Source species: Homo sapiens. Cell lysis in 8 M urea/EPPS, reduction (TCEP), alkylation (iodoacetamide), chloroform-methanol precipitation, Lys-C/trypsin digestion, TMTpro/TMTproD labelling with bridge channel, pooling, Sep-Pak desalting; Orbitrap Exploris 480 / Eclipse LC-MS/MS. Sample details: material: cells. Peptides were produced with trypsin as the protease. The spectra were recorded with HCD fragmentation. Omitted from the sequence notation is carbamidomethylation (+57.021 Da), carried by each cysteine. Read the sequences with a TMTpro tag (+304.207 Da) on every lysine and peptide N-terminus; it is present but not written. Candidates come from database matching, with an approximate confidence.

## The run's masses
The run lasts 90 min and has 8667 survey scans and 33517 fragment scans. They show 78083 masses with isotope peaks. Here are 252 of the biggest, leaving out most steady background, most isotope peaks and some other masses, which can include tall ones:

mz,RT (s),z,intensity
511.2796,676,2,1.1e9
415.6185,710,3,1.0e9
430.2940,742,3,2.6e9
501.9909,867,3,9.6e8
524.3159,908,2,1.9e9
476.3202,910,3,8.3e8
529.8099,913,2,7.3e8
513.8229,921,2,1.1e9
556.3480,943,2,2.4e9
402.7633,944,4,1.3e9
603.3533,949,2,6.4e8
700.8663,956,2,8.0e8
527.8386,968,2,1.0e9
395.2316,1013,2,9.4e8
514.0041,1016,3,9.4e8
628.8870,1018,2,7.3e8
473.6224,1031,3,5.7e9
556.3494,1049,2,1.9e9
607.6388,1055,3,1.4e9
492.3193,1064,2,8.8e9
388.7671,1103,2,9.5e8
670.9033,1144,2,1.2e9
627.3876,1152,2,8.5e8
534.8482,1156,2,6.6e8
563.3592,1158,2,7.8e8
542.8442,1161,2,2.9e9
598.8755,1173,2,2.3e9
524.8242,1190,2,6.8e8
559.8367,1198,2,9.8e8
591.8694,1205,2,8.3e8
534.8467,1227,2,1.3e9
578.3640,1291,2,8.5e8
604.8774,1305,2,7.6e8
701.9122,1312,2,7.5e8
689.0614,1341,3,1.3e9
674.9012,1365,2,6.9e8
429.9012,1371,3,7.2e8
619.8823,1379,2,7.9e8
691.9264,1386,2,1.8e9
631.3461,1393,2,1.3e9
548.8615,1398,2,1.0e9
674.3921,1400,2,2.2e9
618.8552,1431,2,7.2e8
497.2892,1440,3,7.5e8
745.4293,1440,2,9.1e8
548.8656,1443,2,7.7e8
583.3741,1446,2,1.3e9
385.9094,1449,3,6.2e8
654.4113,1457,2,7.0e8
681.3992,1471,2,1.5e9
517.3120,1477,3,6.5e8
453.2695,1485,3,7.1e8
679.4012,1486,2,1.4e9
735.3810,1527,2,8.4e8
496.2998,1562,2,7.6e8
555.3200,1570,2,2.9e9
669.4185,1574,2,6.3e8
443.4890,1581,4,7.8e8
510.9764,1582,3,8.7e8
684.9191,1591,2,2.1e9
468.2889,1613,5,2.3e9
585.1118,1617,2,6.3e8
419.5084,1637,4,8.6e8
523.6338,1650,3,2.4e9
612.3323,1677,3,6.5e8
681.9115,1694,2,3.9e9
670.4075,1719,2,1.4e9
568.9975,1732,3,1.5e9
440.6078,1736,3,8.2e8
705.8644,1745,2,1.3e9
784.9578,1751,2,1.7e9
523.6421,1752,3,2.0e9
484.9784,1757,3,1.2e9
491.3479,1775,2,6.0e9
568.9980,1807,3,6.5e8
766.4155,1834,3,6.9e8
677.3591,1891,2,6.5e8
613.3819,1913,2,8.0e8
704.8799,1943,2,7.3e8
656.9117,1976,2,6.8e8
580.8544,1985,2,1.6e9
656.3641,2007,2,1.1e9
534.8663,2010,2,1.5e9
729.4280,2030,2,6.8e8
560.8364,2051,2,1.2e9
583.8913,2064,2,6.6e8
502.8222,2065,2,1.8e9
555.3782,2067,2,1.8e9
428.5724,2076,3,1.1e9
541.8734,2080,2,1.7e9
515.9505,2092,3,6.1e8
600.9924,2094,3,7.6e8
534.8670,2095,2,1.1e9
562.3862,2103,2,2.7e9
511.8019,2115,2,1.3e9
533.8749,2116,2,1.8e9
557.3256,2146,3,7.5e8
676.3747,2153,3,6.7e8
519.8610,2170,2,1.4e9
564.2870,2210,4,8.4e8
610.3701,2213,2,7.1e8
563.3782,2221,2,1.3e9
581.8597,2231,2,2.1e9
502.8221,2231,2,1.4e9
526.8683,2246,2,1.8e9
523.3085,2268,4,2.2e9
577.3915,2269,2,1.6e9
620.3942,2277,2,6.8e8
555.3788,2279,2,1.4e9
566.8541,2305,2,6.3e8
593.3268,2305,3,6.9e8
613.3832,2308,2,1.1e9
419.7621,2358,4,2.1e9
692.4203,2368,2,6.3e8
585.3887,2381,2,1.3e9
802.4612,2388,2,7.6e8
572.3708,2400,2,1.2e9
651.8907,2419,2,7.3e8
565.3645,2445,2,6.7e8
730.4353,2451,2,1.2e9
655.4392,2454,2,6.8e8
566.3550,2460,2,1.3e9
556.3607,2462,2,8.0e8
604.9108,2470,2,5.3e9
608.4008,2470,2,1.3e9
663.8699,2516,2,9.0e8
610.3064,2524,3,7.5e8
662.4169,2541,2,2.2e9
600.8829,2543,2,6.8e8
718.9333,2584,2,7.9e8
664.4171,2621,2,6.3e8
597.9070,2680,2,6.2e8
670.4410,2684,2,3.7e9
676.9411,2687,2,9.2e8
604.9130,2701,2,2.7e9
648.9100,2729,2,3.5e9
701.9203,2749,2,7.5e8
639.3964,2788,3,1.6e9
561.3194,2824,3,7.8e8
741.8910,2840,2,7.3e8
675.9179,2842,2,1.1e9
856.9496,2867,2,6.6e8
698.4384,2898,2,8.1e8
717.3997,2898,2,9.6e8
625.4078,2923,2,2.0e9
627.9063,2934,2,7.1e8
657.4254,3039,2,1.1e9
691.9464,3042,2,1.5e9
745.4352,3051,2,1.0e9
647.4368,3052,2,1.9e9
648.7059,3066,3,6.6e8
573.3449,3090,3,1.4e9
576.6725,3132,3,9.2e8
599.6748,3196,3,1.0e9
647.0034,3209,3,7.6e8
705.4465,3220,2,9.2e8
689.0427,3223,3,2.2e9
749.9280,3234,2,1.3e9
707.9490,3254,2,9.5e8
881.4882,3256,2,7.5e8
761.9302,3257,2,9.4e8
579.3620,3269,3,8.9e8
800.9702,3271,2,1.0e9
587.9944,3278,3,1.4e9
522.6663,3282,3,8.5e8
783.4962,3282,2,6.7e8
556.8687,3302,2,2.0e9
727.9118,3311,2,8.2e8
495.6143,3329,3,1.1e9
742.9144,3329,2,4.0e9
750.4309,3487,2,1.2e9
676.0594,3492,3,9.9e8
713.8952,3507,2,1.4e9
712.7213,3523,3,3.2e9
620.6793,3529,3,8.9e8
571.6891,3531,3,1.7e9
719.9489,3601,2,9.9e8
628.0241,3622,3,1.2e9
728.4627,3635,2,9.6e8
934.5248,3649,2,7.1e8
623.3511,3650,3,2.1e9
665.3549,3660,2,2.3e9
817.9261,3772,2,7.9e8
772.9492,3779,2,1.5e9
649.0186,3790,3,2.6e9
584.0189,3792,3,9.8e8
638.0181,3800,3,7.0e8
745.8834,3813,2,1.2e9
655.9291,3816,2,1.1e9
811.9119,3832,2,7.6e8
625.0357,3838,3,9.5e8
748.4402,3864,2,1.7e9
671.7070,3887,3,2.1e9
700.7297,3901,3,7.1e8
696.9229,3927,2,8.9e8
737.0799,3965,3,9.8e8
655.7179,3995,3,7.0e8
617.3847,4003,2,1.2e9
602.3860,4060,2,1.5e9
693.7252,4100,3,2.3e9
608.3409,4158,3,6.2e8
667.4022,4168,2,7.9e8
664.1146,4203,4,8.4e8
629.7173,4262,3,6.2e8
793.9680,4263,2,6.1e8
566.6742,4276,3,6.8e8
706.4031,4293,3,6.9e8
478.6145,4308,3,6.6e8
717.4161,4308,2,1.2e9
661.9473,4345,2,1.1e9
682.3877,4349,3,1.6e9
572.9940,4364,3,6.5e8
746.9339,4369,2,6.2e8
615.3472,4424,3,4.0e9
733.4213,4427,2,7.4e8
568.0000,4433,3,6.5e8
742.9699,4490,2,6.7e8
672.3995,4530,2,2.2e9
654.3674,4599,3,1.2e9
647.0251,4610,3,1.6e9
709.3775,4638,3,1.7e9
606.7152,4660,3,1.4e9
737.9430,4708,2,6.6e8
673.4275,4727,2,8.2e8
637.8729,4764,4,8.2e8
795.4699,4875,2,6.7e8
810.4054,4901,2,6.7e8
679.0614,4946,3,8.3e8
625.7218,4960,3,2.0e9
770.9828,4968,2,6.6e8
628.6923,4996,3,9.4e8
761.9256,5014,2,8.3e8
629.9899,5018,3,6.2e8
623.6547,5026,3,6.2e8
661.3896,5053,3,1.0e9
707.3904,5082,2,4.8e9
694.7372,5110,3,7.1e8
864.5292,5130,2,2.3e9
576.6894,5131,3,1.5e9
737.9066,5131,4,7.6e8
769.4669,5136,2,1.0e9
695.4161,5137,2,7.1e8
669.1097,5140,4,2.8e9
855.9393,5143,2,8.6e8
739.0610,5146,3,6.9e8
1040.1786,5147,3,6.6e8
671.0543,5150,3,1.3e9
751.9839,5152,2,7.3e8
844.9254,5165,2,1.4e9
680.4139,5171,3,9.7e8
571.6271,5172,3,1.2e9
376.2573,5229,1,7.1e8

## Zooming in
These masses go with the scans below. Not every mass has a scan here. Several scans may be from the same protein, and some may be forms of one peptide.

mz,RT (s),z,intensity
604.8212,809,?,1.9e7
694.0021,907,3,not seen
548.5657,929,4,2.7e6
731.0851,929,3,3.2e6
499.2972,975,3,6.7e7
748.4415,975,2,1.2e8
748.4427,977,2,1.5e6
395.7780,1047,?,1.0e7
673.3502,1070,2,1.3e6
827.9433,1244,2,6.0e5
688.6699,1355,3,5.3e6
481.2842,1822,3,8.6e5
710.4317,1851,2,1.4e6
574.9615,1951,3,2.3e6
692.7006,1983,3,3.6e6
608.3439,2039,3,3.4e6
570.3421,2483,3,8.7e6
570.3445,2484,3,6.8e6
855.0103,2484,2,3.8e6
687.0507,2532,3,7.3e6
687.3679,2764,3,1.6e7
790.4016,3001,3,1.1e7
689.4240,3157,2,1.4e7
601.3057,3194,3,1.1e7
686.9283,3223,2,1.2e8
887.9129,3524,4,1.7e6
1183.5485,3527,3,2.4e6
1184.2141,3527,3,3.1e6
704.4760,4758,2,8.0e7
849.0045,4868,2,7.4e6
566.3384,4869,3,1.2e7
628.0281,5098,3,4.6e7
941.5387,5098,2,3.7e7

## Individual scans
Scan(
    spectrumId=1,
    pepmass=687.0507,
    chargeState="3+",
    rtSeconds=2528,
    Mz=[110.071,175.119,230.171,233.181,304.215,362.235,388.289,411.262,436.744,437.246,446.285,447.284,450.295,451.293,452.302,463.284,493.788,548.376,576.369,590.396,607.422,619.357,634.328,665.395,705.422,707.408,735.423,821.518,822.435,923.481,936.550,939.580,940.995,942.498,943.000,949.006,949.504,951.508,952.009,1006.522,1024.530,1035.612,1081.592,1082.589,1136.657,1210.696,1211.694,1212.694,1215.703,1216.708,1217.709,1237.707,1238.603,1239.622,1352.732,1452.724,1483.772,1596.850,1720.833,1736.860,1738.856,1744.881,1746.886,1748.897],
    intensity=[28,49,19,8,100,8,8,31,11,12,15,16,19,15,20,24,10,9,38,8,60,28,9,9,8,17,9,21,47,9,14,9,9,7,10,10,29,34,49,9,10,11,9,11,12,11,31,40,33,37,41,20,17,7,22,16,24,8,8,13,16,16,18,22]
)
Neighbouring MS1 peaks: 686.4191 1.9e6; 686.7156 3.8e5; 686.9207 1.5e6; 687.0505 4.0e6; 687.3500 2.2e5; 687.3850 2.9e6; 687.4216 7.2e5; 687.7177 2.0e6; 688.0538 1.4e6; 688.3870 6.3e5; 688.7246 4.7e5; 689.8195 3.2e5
Call: GTIMDTTVDVDKR (0.99)
Peak identities: y1 at 175.119; y2²⁺ at 304.215; b1 at 362.235; y4²⁺ at 411.262; b2 at 463.284; a3 at 548.376; b3 at 576.369; y2-NH3 at 590.396; y2 at 607.422; y8²⁺ at 619.357; y3-NH3 at 705.422; b4 at 707.408; y4 at 821.518; b5 at 822.435; b6 at 923.481; y5 at 936.550; b7-H2O at 1006.522; b7 at 1024.530; y6 at 1035.612; y7 at 1136.657; y8 at 1237.707; y9 at 1352.732; b11 at 1452.724; y10 at 1483.772; y11 at 1596.850

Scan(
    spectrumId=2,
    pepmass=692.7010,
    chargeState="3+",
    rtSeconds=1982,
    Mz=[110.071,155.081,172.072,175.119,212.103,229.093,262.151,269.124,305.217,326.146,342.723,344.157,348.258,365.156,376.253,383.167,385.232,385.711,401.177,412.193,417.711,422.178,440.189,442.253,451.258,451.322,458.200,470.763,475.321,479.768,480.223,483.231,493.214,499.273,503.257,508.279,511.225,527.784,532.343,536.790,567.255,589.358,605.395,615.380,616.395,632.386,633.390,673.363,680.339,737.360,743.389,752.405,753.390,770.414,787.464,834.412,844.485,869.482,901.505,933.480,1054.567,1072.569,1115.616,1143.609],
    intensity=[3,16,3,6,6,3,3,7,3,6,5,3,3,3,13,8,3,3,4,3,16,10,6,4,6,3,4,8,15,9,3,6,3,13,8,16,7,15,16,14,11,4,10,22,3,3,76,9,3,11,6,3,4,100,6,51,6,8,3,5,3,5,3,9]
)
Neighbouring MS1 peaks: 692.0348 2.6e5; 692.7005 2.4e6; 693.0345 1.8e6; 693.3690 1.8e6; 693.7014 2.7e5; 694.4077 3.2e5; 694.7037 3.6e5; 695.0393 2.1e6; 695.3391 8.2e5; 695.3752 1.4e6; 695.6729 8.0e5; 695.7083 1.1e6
Call: AVGTPGGGGGGAVPGISAM(ox)SR (0.99)
Peak identities: internal PG at 155.081; internal GGG at 172.072; y1 at 175.119; internal PGG at 212.103; internal GGGG at 229.093; y2 at 262.151; internal PGGG at 269.124; cleaved tag at 305.217; internal PGGGG at 326.146; a1 at 348.258; b1 at 376.253; internal PGGGGG at 383.167; y8-CH4SO²⁺ at 385.711; y8²⁺ at 417.711; b2 at 475.321; y4 at 480.223; y5-CH4SO at 503.257; b3 at 532.343; y5 at 567.255; a4 at 605.395; b4-H2O at 615.380; b4 at 633.390; y7-CH4SO at 673.363; y6 at 680.339; y7 at 737.360; y8-CH4SO at 770.414; b6 at 787.464; y8 at 834.412; b7 at 844.485; y9-CH4SO at 869.482; b8 at 901.505; y9 at 933.480; b11-H2O at 1054.567; b11 at 1072.569; a12 at 1115.616; b12 at 1143.609

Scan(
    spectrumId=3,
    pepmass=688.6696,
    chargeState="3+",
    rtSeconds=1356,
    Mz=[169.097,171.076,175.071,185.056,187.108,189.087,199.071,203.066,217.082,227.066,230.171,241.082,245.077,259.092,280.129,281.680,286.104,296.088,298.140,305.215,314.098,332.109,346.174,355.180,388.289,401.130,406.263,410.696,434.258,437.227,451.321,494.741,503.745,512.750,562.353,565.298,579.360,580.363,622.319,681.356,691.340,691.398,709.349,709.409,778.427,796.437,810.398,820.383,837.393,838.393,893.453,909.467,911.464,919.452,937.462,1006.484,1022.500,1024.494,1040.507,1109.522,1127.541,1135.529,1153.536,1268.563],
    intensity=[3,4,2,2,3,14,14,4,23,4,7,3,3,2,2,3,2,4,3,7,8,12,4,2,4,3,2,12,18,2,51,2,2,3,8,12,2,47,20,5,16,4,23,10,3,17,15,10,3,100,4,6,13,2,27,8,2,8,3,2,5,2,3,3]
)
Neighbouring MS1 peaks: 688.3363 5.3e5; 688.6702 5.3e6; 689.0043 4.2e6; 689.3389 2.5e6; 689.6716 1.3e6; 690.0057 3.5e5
Call: EMGSEVSEDSEEK (0.99)
Peak identities: internal VS-H2O at 169.097; internal DS-CO at 175.071; internal DS-H2O at 185.056; internal VS at 187.108; internal SE-CO at 189.087; internal SE-H2O at 199.071; internal DS at 203.066; internal SE at 217.082; internal ED-H2O at 227.066; internal EE-H2O at 241.082; internal ED at 245.077; internal EE at 259.092; y2-H2O²⁺ at 281.680; cleaved tag at 305.215; internal SED-H2O at 314.098; internal SED at 332.109; a1 at 406.263; b1 at 434.258; y1 at 451.321; y2-H2O at 562.353; b2 at 565.298; y2 at 580.363; b3 at 622.319; a4 at 681.356; b4-H2O at 691.340; y3-H2O at 691.398; b4 at 709.349; y3 at 709.409; y4-H2O at 778.427; y4 at 796.437; a5 at 810.398; b5-H2O at 820.383; b5 at 838.393; y5-H2O at 893.453; a6 at 909.467; y5 at 911.464; b6-H2O at 919.452; b6 at 937.462; b7-H2O at 1006.484; y6-H2O at 1022.500; b7 at 1024.494; y6 at 1040.507; y7-H2O at 1109.522; y7 at 1127.541; b8-H2O at 1135.529; b8 at 1153.536; b9 at 1268.563

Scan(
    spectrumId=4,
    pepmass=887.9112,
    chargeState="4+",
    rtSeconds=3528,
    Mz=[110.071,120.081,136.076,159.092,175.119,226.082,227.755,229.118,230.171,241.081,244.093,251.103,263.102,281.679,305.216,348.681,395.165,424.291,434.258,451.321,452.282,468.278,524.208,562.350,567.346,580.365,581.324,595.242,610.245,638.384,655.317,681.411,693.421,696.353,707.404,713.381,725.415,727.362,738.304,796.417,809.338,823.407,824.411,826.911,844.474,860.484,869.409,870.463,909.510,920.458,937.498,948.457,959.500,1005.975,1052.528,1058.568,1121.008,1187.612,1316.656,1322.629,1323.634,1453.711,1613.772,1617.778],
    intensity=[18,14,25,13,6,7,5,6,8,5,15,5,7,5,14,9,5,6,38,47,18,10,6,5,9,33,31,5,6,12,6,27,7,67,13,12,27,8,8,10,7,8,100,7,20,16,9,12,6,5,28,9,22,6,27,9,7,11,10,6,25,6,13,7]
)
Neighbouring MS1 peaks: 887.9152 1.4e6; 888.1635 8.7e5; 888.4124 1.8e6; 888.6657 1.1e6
Call: EFDQLDQENDDGWAGAHEEVDYTEK (0.99)
Peak identities: imm. H at 110.071; imm. F at 120.081; imm. Y at 136.076; imm. W at 159.092; internal LD at 229.118; internal DQ at 244.093; internal FD at 263.102; y2-H2O²⁺ at 281.679; cleaved tag at 305.216; internal GAHE at 395.165; b1 at 434.258; y1 at 451.321; y2-H2O at 562.350; y2 at 580.365; b2 at 581.324; y3 at 681.411; b3 at 696.353; y9²⁺ at 727.362; a4 at 796.417; b4 at 824.411; y12²⁺ at 826.911; y4 at 844.474; b5-NH3 at 920.458; b5 at 937.498; y14²⁺ at 948.457; y5 at 959.500; y15²⁺ at 1005.975; b6 at 1052.528; y6 at 1058.568; y7 at 1187.612; y8 at 1316.656; y9 at 1453.711

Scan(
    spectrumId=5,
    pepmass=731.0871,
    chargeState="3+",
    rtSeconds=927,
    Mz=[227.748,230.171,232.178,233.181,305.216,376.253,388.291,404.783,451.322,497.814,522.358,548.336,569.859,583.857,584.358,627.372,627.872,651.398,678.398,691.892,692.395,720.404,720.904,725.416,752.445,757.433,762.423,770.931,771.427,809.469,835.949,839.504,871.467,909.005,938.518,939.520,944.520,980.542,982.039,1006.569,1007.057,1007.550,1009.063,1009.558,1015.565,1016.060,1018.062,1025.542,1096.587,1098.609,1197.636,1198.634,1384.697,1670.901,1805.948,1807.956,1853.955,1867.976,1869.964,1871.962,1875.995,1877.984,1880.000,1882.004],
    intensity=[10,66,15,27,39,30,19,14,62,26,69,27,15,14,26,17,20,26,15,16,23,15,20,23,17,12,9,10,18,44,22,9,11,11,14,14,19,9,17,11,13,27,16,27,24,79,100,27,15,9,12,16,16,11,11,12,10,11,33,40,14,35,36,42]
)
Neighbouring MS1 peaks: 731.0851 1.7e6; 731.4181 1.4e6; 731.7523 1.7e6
Call: AKGETASEGTEAK (0.99)
Peak identities: cleaved tag at 305.216; b1 at 376.253; b2²⁺ at 404.783; y1 at 451.322; b4²⁺ at 497.814; y2 at 522.358; b5²⁺ at 548.336; b6²⁺ at 583.857; b7²⁺ at 627.372; b7²⁺ M+1 at 627.872; y3 at 651.398; b8²⁺ at 691.892; b8²⁺ M+1 at 692.395; b9²⁺ at 720.404; b9²⁺ M+1 at 720.904; p-NH3³⁺ at 725.416; y4 at 752.445; b10-NH3²⁺ at 762.423; b10²⁺ at 770.931; b10²⁺ M+1 at 771.427; y5 at 809.469; y6 at 938.518; y6 M+1 at 939.520; y7-H2O at 1007.550; y7 at 1025.542; y8 at 1096.587; y9 at 1197.636; y9 M+1 at 1198.634

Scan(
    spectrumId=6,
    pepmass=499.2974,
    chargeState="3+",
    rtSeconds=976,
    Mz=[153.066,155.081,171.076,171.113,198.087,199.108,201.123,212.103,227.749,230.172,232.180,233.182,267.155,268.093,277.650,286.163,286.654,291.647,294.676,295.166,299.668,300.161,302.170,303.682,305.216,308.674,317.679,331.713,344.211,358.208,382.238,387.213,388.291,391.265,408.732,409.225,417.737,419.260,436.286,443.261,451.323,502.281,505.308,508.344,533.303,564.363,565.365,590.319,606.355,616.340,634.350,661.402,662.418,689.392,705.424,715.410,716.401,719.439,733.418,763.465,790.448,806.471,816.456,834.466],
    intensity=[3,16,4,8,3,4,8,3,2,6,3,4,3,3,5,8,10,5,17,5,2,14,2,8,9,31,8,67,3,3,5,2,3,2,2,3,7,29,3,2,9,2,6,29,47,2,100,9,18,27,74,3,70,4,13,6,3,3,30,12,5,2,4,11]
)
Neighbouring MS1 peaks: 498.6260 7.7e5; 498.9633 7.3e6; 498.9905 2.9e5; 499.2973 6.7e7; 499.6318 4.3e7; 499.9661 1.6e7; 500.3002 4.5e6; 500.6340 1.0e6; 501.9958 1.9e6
Call: NNTVTPGGK (0.99)
Peak identities: internal PG at 155.081; internal TP-CO at 171.113; internal TP at 199.108; internal TV at 201.123; internal PGG at 212.103; internal TVT at 302.170; cleaved tag at 305.216; y4²⁺ at 331.713; y5²⁺ at 382.238; a1 at 391.265; b1 at 419.260; y1 at 451.323; a2 at 505.308; y2 at 508.344; b2 at 533.303; y3 at 565.365; a3 at 606.355; b3-H2O at 616.340; b3 at 634.350; y4 at 662.418; a4 at 705.424; b4-H2O at 715.410; b4 at 733.418; y5 at 763.465; a5 at 806.471; b5-H2O at 816.456; b5 at 834.466

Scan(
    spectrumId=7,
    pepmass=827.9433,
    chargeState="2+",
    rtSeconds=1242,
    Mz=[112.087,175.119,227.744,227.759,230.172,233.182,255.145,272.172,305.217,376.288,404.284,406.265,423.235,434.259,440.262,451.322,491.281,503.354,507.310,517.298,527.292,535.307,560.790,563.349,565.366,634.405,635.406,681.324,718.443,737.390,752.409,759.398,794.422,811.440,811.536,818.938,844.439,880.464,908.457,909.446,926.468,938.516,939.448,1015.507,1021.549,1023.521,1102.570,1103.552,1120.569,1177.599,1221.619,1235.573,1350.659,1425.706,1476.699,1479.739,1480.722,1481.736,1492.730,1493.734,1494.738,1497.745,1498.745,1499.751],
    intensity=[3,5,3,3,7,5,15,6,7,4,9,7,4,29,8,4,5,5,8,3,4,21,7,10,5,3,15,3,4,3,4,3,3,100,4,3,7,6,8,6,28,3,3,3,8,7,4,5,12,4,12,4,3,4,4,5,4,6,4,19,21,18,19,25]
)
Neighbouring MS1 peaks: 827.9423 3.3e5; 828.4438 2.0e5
Call: ETPPN(deam)GNLSPAPR (0.99)
Peak identities: imm. R-NH3 at 112.087; y1 at 175.119; y2-NH3 at 255.145; y2 at 272.172; a1 at 406.265; y4-NH3 at 423.235; b1 at 434.259; y4 at 440.262; a2 at 507.310; b2-H2O at 517.298; y5 at 527.292; b2 at 535.307; y11²⁺ at 560.790; y7-NH3 at 737.390; y8-NH3 at 794.422; y8 at 811.440; p-H2O²⁺ at 818.938; b5 at 844.439; y9-H2O at 908.457; y9-NH3 at 909.446; y9 at 926.468; b7 at 1015.507; y10 at 1023.521; y11-H2O at 1102.570; y11-NH3 at 1103.552; y11 at 1120.569; y12 at 1221.619

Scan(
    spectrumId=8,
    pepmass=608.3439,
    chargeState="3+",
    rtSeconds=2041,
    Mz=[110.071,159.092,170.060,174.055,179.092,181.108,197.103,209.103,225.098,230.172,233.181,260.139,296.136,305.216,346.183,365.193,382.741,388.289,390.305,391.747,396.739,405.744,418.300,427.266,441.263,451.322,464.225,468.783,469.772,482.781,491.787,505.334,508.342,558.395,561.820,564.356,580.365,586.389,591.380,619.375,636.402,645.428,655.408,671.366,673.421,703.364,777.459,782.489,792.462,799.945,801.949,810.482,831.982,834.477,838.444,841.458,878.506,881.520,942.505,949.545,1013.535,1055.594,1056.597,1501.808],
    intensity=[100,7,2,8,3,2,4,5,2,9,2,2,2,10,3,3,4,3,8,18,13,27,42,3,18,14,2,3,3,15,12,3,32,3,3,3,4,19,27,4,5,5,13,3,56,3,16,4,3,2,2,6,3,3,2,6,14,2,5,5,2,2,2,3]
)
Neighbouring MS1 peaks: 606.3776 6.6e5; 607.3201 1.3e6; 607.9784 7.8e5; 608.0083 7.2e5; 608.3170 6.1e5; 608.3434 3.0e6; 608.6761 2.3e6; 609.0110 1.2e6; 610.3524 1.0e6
Call: LPASHATWM(ox)GK (0.99)
Peak identities: imm. H at 110.071; imm. W at 159.092; internal HA-CO at 181.108; internal SH-CO at 197.103; internal HA at 209.103; internal SH at 225.098; internal ASH at 296.136; cleaved tag at 305.216; a1 at 390.305; b5-H2O²⁺ at 396.739; b5²⁺ at 405.744; b1 at 418.300; b6²⁺ at 441.263; y1 at 451.322; internal PASHA at 464.225; b7-H2O²⁺ at 482.781; b7²⁺ at 491.787; y2 at 508.342; a3 at 558.395; b3 at 586.389; y3-CH4SO at 591.380; a4 at 645.428; b4-H2O at 655.408; y10-CH4SO²⁺ at 671.366; b4 at 673.421; y10²⁺ at 703.364; y4-CH4SO at 777.459; a5 at 782.489; b5 at 810.482; y4 at 841.458; y5-CH4SO at 878.506; b6 at 881.520; y5 at 942.505; y6-CH4SO at 949.545; y6 at 1013.535

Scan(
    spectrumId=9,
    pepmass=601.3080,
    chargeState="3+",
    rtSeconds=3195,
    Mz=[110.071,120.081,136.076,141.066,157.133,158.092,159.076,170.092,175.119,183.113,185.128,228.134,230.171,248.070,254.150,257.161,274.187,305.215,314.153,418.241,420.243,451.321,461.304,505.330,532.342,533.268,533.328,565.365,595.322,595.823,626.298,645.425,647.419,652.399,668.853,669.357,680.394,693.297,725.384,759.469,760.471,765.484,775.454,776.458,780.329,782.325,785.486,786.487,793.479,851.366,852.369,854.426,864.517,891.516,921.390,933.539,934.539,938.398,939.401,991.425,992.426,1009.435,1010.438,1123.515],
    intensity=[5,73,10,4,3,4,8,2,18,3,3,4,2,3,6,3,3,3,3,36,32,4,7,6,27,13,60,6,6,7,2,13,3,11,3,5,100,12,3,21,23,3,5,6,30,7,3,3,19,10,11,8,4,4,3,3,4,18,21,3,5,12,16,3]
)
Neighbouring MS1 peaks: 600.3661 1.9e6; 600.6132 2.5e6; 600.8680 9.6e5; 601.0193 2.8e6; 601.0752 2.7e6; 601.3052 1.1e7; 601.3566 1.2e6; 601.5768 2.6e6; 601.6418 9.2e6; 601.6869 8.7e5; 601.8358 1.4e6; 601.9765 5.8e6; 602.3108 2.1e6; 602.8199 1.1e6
Call: DIFLASASCDGSVR (0.99)
Peak identities: imm. F at 120.081; internal AS-H2O at 141.066; internal LA-CO at 157.133; y1-NH3 at 158.092; internal AS at 159.076; y1 at 175.119; internal LA at 185.128; internal SC at 248.070; y2-NH3 at 257.161; y2 at 274.187; cleaved tag at 305.215; y4 at 418.241; b1 at 420.243; a2 at 505.330; y5 at 533.268; b2 at 533.328; y12-H2O²⁺ at 626.298; a3 at 652.399; b3 at 680.394; y6 at 693.297; a4 at 765.484; y7 at 780.329; b4 at 793.479; y8 at 851.366; y8 M+1 at 852.369; b5 at 864.517; b6-H2O at 933.539; b6-H2O M+1 at 934.539; y9 at 938.398; y9 M+1 at 939.401; y10-H2O at 991.425; y10 at 1009.435

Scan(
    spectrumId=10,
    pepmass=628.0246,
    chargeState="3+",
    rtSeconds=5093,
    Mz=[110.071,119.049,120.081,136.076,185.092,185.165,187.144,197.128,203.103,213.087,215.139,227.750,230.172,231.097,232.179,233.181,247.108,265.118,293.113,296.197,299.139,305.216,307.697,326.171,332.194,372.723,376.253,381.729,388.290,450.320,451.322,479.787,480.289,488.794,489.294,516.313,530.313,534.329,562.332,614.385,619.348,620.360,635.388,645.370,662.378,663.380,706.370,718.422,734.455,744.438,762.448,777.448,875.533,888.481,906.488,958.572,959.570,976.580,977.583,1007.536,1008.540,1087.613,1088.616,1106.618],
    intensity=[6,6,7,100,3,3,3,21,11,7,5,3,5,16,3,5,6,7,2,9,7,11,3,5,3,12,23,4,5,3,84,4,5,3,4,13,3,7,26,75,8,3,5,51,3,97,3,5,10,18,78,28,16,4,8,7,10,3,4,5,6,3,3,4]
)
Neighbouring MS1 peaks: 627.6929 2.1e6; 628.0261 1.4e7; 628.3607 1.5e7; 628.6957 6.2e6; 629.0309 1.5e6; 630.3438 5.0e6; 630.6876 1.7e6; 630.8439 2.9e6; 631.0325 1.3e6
Call: AWTVLTEYYK (0.99)
Peak identities: imm. Y at 136.076; internal LT-CO at 187.144; internal LT-H2O at 197.128; internal TE-CO at 203.103; internal TE-H2O at 213.087; internal LT at 215.139; internal TE at 231.097; internal EY-CO at 265.118; internal EY at 293.113; cleaved tag at 305.216; y2²⁺ at 307.697; b1 at 376.253; y1 at 451.322; b2 at 562.332; y2 at 614.385; a3 at 635.388; b3-H2O at 645.370; b3 at 663.380; a4 at 734.455; b4-H2O at 744.438; b4 at 762.448; y3 at 777.448; b5 at 875.533; y4-H2O at 888.481; y4 at 906.488; b6-H2O at 958.572; b6 at 976.580; b6 M+1 at 977.583; y5 at 1007.536; y5 M+1 at 1008.540; b7-H2O at 1087.613; b7-H2O M+1 at 1088.616

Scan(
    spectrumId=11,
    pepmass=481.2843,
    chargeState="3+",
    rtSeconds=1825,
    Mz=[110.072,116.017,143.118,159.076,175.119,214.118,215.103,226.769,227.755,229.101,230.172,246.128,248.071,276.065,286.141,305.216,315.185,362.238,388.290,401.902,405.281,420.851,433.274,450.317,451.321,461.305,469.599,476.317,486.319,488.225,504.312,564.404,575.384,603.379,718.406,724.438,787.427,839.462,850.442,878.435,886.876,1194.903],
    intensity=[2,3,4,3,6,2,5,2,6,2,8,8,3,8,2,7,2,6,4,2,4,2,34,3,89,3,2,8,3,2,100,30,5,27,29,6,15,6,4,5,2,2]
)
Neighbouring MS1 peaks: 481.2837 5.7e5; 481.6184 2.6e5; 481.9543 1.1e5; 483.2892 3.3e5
Call: GAAVDCLK (0.99)
Peak identities: internal VD at 215.103; internal DC-CO at 248.071; internal DC at 276.065; internal AVD at 286.141; cleaved tag at 305.216; b1 at 362.238; a2 at 405.281; b2 at 433.274; y1 at 451.321; a3 at 476.317; b3 at 504.312; y2 at 564.404; a4 at 575.384; b4 at 603.379; b5 at 718.406; y3 at 724.438; y4 at 839.462; a6 at 850.442; b6 at 878.435

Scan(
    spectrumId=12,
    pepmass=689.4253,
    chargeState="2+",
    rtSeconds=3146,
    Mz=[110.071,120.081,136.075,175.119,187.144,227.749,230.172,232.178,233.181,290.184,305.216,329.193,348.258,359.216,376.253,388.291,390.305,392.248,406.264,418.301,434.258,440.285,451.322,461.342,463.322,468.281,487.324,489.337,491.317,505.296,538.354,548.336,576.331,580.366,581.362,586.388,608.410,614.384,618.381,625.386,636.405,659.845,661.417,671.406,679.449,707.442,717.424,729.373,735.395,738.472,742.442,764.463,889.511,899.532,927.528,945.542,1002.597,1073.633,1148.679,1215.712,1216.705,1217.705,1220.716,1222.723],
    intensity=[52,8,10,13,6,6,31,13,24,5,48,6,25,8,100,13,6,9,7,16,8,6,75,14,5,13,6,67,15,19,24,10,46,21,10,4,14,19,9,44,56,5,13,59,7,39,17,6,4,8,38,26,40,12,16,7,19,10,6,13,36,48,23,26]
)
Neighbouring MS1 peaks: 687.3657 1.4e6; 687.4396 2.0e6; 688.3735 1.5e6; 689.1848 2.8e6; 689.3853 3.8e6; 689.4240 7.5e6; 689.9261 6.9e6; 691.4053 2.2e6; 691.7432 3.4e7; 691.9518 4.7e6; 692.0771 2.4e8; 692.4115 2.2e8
Call: AIFAGYK (0.99)
Peak identities: imm. F at 120.081; imm. Y at 136.075; cleaved tag at 305.216; a1 at 348.258; b1 at 376.253; y1 at 451.322; a2 at 461.342; b2 at 489.337; a3 at 608.410; y2 at 614.384; b3 at 636.405; y3 at 671.406; a4 at 679.449; b4 at 707.442; y4 at 742.442; b5 at 764.463; y5 at 889.511; a6 at 899.532; b6 at 927.528; y6 at 1002.597

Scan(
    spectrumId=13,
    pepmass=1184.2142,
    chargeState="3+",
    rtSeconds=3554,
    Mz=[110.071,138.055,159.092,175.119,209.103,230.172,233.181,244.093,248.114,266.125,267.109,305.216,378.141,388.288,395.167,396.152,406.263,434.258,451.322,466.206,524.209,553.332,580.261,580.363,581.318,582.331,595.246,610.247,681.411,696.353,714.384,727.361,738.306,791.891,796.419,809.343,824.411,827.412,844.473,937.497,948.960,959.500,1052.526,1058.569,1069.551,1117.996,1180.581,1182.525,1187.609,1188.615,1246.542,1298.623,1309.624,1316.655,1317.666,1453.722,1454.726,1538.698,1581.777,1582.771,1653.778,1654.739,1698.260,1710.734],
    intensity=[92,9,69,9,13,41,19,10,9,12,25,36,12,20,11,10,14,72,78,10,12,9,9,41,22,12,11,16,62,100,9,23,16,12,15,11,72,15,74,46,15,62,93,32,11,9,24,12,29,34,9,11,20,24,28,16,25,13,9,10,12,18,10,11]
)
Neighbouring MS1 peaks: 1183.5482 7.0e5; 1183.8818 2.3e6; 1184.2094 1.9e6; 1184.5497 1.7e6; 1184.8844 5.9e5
Call: EFDQLDQENDDGWAGAHEEVDYTEK picked at isotope +2 (0.98)
Peak identities: imm. H at 110.071; imm. W at 159.092; internal AH at 209.103; internal DQ at 244.093; internal GAH at 266.125; internal HE at 267.109; cleaved tag at 305.216; internal HEE-H2O at 378.141; internal GAHE at 395.167; internal HEE at 396.152; a1 at 406.263; b1 at 434.258; y1 at 451.322; a2 at 553.332; y2 at 580.363; y3 at 681.411; b3 at 696.353; y9²⁺ at 727.361; a4 at 796.419; b4 at 824.411; y4 at 844.473; b5 at 937.497; y5 at 959.500; b6 at 1052.526; y6 at 1058.569; b7 at 1180.581; y7 at 1187.609; y7 M+1 at 1188.615; b8 at 1309.624; y8 at 1316.655; y8 M+1 at 1317.666; y9 at 1453.722; y9 M+1 at 1454.726; b10 at 1538.698; y11 at 1581.777; y11 M+1 at 1582.771; b12 at 1710.734

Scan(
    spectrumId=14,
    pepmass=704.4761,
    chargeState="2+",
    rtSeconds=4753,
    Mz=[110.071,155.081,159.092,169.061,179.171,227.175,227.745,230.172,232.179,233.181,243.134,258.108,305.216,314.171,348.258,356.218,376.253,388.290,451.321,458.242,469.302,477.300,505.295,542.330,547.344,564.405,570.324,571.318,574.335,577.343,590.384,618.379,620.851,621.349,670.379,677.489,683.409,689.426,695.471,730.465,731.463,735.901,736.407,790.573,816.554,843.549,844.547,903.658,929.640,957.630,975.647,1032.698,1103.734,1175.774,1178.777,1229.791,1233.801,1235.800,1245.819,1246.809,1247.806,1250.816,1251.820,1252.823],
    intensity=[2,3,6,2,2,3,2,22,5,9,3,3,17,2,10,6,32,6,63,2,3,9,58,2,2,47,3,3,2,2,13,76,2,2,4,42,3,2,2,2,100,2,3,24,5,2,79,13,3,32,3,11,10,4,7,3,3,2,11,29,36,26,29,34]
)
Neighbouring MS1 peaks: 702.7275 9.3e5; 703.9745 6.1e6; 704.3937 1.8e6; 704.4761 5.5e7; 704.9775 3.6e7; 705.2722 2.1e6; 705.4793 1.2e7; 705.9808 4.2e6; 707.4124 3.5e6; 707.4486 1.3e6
Call: AELILLK (0.55); or AELLLLK (0.20); or AEIILLK (0.20)
Leucine and isoleucine cannot be told apart here.
Peak identities for the first candidate: internal LI at 227.175; internal EL at 243.134; cleaved tag at 305.216; a1 at 348.258; internal ELI at 356.218; b1 at 376.253; y1 at 451.321; internal ELIL at 469.302; a2 at 477.300; b2 at 505.295; y2 at 564.405; a3 at 590.384; b3 at 618.379; y3 at 677.489; p-H2O²⁺ at 695.471; b4 at 731.463; y4 at 790.573; a5 at 816.554; b5 at 844.547; y5 at 903.658; a6 at 929.640; b6 at 957.630; y6 at 1032.698

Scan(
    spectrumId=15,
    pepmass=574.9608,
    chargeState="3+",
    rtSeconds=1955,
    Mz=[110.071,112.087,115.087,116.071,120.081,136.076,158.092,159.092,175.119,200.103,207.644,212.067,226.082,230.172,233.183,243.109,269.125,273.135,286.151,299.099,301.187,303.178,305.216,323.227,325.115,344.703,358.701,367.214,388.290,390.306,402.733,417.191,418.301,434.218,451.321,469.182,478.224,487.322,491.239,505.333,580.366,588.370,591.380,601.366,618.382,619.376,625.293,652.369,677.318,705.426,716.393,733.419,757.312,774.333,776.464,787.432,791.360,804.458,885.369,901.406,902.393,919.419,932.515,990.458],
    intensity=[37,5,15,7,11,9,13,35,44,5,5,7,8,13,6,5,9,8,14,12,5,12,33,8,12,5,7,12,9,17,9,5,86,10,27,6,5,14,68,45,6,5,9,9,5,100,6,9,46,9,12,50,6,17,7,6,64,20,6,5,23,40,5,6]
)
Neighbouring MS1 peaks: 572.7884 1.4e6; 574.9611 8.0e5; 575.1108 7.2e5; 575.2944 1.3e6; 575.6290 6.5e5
Call: LSNNAQNWGMQR (0.99)
Peak identities: imm. R-NH3 at 112.087; y1-NH3 at 158.092; imm. W at 159.092; y1 at 175.119; internal AQ at 200.103; internal QN at 243.109; y2-NH3 at 286.151; y2 at 303.178; cleaved tag at 305.216; a1 at 390.306; y3-NH3 at 417.191; b1 at 418.301; y3 at 434.218; b2-H2O at 487.322; y4 at 491.239; b2 at 505.333; a3 at 591.380; b3-H2O at 601.366; b3 at 619.376; y5 at 677.318; a4 at 705.426; b4-NH3 at 716.393; b4 at 733.419; y6-NH3 at 774.333; a5 at 776.464; b5-NH3 at 787.432; y6 at 791.360; b5 at 804.458; y7-NH3 at 902.393; y7 at 919.419; b6 at 932.515; y8 at 990.458

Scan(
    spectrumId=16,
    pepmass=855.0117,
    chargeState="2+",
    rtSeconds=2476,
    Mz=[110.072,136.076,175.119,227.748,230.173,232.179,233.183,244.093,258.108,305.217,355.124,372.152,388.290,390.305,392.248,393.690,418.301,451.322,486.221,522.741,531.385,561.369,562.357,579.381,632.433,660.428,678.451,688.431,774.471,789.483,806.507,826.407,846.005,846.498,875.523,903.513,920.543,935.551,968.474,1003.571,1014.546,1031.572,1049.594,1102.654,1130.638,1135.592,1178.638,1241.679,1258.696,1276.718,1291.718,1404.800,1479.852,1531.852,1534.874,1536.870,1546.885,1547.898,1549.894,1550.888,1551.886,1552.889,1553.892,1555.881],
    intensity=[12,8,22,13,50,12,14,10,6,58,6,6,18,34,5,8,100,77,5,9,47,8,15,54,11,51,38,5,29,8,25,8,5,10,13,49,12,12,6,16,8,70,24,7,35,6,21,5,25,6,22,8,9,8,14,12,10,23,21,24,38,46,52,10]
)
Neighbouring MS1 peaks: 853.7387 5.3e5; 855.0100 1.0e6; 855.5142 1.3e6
Call: LLENEQVQK (0.99)
Peak identities: internal EN at 244.093; internal EQ at 258.108; cleaved tag at 305.217; internal NEQ at 372.152; a1 at 390.305; b1 at 418.301; y1 at 451.322; internal LENE at 486.221; b2 at 531.385; y2-H2O at 561.369; y2-NH3 at 562.357; y2 at 579.381; a3 at 632.433; b3 at 660.428; y3 at 678.451; b4 at 774.471; y4-NH3 at 789.483; y4 at 806.507; p-H2O²⁺ at 846.005; p-NH3²⁺ at 846.498; a5 at 875.523; b5 at 903.513; y5 at 935.551; a6 at 1003.571; b6-NH3 at 1014.546; b6 at 1031.572; y6 at 1049.594; a7 at 1102.654; b7 at 1130.638; y7 at 1178.638; b8-NH3 at 1241.679; b8 at 1258.696; y8 at 1291.718

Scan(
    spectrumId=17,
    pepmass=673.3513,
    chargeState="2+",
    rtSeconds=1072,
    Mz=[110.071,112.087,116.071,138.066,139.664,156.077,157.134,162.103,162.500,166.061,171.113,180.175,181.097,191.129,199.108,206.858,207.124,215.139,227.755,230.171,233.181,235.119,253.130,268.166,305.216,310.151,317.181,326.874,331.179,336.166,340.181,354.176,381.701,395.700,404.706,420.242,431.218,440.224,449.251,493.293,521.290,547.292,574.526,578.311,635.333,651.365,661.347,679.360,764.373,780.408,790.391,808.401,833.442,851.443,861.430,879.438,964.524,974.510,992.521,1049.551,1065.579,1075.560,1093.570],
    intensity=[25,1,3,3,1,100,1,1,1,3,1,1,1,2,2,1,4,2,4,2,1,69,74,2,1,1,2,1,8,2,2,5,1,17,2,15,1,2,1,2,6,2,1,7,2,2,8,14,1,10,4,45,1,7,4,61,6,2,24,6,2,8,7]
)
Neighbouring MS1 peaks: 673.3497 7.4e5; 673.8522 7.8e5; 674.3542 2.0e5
Call: DTGTEALTPH (0.99)
Peak identities: imm. H at 110.071; y1-H2O at 138.066; y1 at 156.077; internal TP-CO at 171.113; internal TP-H2O at 181.097; internal TP at 199.108; internal LT at 215.139; y2-H2O at 235.119; y2 at 253.130; cleaved tag at 305.216; y3-H2O at 336.166; y3 at 354.176; b1 at 420.242; y4-H2O at 449.251; a2 at 493.293; b2 at 521.290; b3 at 578.311; a4 at 651.365; b4-H2O at 661.347; b4 at 679.360; a5 at 780.408; b5-H2O at 790.391; b5 at 808.401; a6 at 851.443; b6-H2O at 861.430; b6 at 879.438; a7 at 964.524; b7-H2O at 974.510; b7 at 992.521; a8 at 1065.579; b8-H2O at 1075.560; b8 at 1093.570

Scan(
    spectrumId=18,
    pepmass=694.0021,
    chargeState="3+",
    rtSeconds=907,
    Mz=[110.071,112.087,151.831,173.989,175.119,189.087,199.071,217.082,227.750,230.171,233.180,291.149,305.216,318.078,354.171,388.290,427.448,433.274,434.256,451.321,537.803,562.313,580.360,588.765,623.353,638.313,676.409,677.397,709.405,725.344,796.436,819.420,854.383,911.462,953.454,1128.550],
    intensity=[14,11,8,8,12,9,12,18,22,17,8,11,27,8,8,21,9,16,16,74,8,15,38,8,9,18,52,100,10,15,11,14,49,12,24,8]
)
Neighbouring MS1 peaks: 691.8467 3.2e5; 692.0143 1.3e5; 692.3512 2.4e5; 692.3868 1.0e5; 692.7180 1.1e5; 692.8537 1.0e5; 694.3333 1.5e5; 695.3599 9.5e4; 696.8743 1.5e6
Compared with scan 3, the neutral mass is about 16.00 Da heavier. The peaks in common include that scan's b1, y1, y2, y3, y4 and y5. Shifted by that mass: that scan's b3 to 638.313, b4 to 725.344, b5 to 854.383, b6 to 953.454.
Call: EM(ox)GSEVSEDSEEK (0.99)
Peak identities: cleaved tag at 305.216; b1 at 434.256; y1 at 451.321; y2 at 580.360; b3 at 638.313; y3 at 709.405; b4 at 725.344; y4 at 796.436; b5 at 854.383; y5 at 911.462; b6 at 953.454

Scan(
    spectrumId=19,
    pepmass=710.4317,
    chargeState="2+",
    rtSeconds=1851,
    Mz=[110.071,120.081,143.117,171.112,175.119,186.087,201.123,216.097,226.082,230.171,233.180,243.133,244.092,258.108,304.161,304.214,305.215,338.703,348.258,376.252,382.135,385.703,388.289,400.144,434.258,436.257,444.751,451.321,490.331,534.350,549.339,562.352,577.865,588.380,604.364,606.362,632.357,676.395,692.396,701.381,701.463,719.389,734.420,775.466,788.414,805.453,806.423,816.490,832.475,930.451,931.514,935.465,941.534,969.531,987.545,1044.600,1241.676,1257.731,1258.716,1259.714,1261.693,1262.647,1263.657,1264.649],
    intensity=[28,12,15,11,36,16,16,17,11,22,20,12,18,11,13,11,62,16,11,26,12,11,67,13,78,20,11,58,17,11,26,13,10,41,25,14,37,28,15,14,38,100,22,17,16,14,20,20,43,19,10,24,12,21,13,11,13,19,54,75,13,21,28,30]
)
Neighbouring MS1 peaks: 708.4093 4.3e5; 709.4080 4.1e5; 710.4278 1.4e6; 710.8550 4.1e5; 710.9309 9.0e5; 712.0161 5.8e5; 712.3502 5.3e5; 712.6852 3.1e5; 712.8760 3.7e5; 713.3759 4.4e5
Call: ALDDLHK (0.90)
Peak identities: imm. H at 110.071; cleaved tag at 305.215; a1 at 348.258; b1 at 376.252; y1 at 451.321; y2 at 588.380; b3 at 604.364; b4-H2O at 701.381; y3 at 701.463; b4 at 719.389; y4 at 816.490; b5 at 832.475; y5 at 931.514; a6 at 941.534; b6 at 969.531; y6 at 1044.600

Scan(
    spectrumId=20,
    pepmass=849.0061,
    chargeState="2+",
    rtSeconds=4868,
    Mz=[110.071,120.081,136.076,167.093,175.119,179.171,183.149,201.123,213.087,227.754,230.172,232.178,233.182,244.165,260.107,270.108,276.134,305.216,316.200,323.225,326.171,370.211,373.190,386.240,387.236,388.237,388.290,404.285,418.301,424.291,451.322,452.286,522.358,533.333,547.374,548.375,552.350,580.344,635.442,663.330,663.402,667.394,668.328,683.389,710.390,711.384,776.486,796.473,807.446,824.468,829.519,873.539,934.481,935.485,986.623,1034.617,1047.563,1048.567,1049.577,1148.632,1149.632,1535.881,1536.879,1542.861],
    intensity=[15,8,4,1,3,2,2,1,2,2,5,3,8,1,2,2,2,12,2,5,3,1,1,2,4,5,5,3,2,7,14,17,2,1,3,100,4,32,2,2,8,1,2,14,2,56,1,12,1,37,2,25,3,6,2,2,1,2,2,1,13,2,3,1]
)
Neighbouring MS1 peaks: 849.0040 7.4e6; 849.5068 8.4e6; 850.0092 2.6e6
Call: FQMIPLDPK (0.99)
Peak identities: imm. F at 120.081; internal DP at 213.087; internal QM at 260.107; cleaved tag at 305.216; internal PLD at 326.171; internal QMI at 373.190; a1 at 424.291; y1 at 451.322; b1 at 452.286; y2 at 548.375; a2 at 552.350; b2 at 580.344; y3 at 663.402; a3 at 683.389; b3 at 711.384; y4 at 776.486; a4 at 796.473; b4-NH3 at 807.446; b4 at 824.468; y5 at 873.539; y6 at 986.623; b7 at 1149.632

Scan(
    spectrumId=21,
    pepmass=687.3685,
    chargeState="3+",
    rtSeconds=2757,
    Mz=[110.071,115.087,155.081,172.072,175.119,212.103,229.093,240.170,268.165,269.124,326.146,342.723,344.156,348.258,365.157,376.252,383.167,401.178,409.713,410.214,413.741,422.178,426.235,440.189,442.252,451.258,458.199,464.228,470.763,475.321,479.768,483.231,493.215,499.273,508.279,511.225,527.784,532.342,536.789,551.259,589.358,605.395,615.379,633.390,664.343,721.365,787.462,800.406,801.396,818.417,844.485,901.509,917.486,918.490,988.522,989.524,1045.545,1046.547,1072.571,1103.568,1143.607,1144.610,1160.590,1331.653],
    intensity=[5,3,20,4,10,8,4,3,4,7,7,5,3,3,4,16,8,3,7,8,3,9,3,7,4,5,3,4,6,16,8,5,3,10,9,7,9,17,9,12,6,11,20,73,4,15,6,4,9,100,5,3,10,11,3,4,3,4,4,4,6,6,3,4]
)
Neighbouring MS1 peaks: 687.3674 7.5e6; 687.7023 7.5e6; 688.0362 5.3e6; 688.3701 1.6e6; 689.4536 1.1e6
Against scan 2, this peptide measures about 16.00 Da lighter. The peaks in common include that scan's b3, b4, b6, b7, b8, b11, b12 and y1. Shifted by that mass: that scan's y4 to 464.228, y5 to 551.259, y6 to 664.343, y7 to 721.365, y8 to 818.417.
Call: AVGTPGGGGGGAVPGISAMSR (0.99)
Peak identities: internal PG at 155.081; internal GGG at 172.072; y1 at 175.119; internal PGG at 212.103; internal GGGG at 229.093; internal AVP at 268.165; internal PGGG at 269.124; internal PGGGG at 326.146; a1 at 348.258; b1 at 376.252; internal PGGGGG at 383.167; y8²⁺ at 409.713; y8²⁺ M+1 at 410.214; internal PGISA at 426.235; y4 at 464.228; b2 at 475.321; b3 at 532.342; y5 at 551.259; a4 at 605.395; b4-H2O at 615.379; b4 at 633.390; y6 at 664.343; y7 at 721.365; b6 at 787.462; y8-H2O at 800.406; y8-NH3 at 801.396; y8 at 818.417; b7 at 844.485; b8 at 901.509; y9 at 917.486; y9 M+1 at 918.490; y10 at 988.522; y10 M+1 at 989.524; y11 at 1045.545; y11 M+1 at 1046.547; b11 at 1072.571; b12 at 1143.607; b12 M+1 at 1144.610

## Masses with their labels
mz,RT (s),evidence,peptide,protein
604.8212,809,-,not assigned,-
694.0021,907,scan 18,EM(ox)GSEVSEDSEEK,GCC2
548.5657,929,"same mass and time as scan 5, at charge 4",AKGETASEGTEAK,WDHD1
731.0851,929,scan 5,AKGETASEGTEAK,WDHD1
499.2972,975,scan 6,NNTVTPGGK,RPL35A
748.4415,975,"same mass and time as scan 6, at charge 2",NNTVTPGGK,RPL35A
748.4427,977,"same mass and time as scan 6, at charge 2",NNTVTPGGK,RPL35A
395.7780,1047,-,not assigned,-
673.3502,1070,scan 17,DTGTEALTPH,PRRC2A
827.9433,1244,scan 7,ETPPN(deam)GNLSPAPR,PRRC2A
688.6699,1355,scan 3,EMGSEVSEDSEEK,GCC2
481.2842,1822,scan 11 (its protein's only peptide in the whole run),GAAVDCLK,ANKRD16 (rests on one peptide)
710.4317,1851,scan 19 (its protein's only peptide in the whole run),ALDDLHK,JUNB (rests on one peptide)
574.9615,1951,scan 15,LSNNAQNWGMQR,PAPSS1
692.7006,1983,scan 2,AVGTPGGGGGGAVPGISAM(ox)SR,PRRC2A
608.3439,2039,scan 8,LPASHATWM(ox)GK,PEPD
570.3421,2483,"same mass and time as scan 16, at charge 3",LLENEQVQK,GCC2
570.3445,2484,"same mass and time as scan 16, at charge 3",LLENEQVQK,GCC2
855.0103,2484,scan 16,LLENEQVQK,GCC2
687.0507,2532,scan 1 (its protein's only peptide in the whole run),GTIMDTTVDVDKR,DHRS7B (rests on one peptide)
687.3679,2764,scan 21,AVGTPGGGGGGAVPGISAMSR,PRRC2A
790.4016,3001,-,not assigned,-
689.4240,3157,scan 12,AIFAGYK,RPL35A
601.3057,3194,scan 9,DIFLASASCDGSVR,WDHD1
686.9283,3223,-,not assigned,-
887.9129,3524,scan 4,EFDQLDQENDDGWAGAHEEVDYTEK,PRRC2A
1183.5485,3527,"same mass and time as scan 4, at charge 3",EFDQLDQENDDGWAGAHEEVDYTEK,PRRC2A
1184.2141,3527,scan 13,EFDQLDQENDDGWAGAHEEVDYTEK picked at isotope +2,PRRC2A
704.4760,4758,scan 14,AELILLK (I or L uncertain),GCC2 (or a close relative)
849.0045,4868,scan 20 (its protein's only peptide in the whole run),FQMIPLDPK,THBS1 (rests on one peptide)
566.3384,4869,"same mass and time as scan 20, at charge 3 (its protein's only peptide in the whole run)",FQMIPLDPK,THBS1 (rests on one peptide)
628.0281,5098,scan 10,AWTVLTEYYK,PAPSS1
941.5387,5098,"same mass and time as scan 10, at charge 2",AWTVLTEYYK,PAPSS1

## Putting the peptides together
- Scans 2, 4, 7, 13, 17 and 21: 4 peptides of Protein PRRC2A (PRRC2A, P48634). These scans cover residues 314-338, 996-1008, 1350-1370 and 1600-1609 of its 2157 residues.
- Scans 3, 14, 16 and 18: 3 peptides of GRIP and coiled-coil domain-containing protein 2 (GCC2, Q8IWJ2). These scans cover residues 744-752, 765-777 and 923-929 of its 1684 residues. 1 of the peptides could also come from a close relative.
- Scans 5 and 9: 2 peptides of WD repeat and HMG-box DNA-binding protein 1 (WDHD1, O75717). These scans cover residues 148-161 and 1069-1081 of its 1129 residues.
- Scans 6 and 12: 2 peptides of Large ribosomal subunit protein eL33 (RPL35A, P18077). These scans cover residues 9-15 and 55-63 of its 110 residues.
- Scans 10 and 15: 2 peptides of Bifunctional 3'-phosphoadenosine 5'-phosphosulfate synthase 1 (PAPSS1, O43252). These scans cover residues 13-24 and 610-619 of its 624 residues.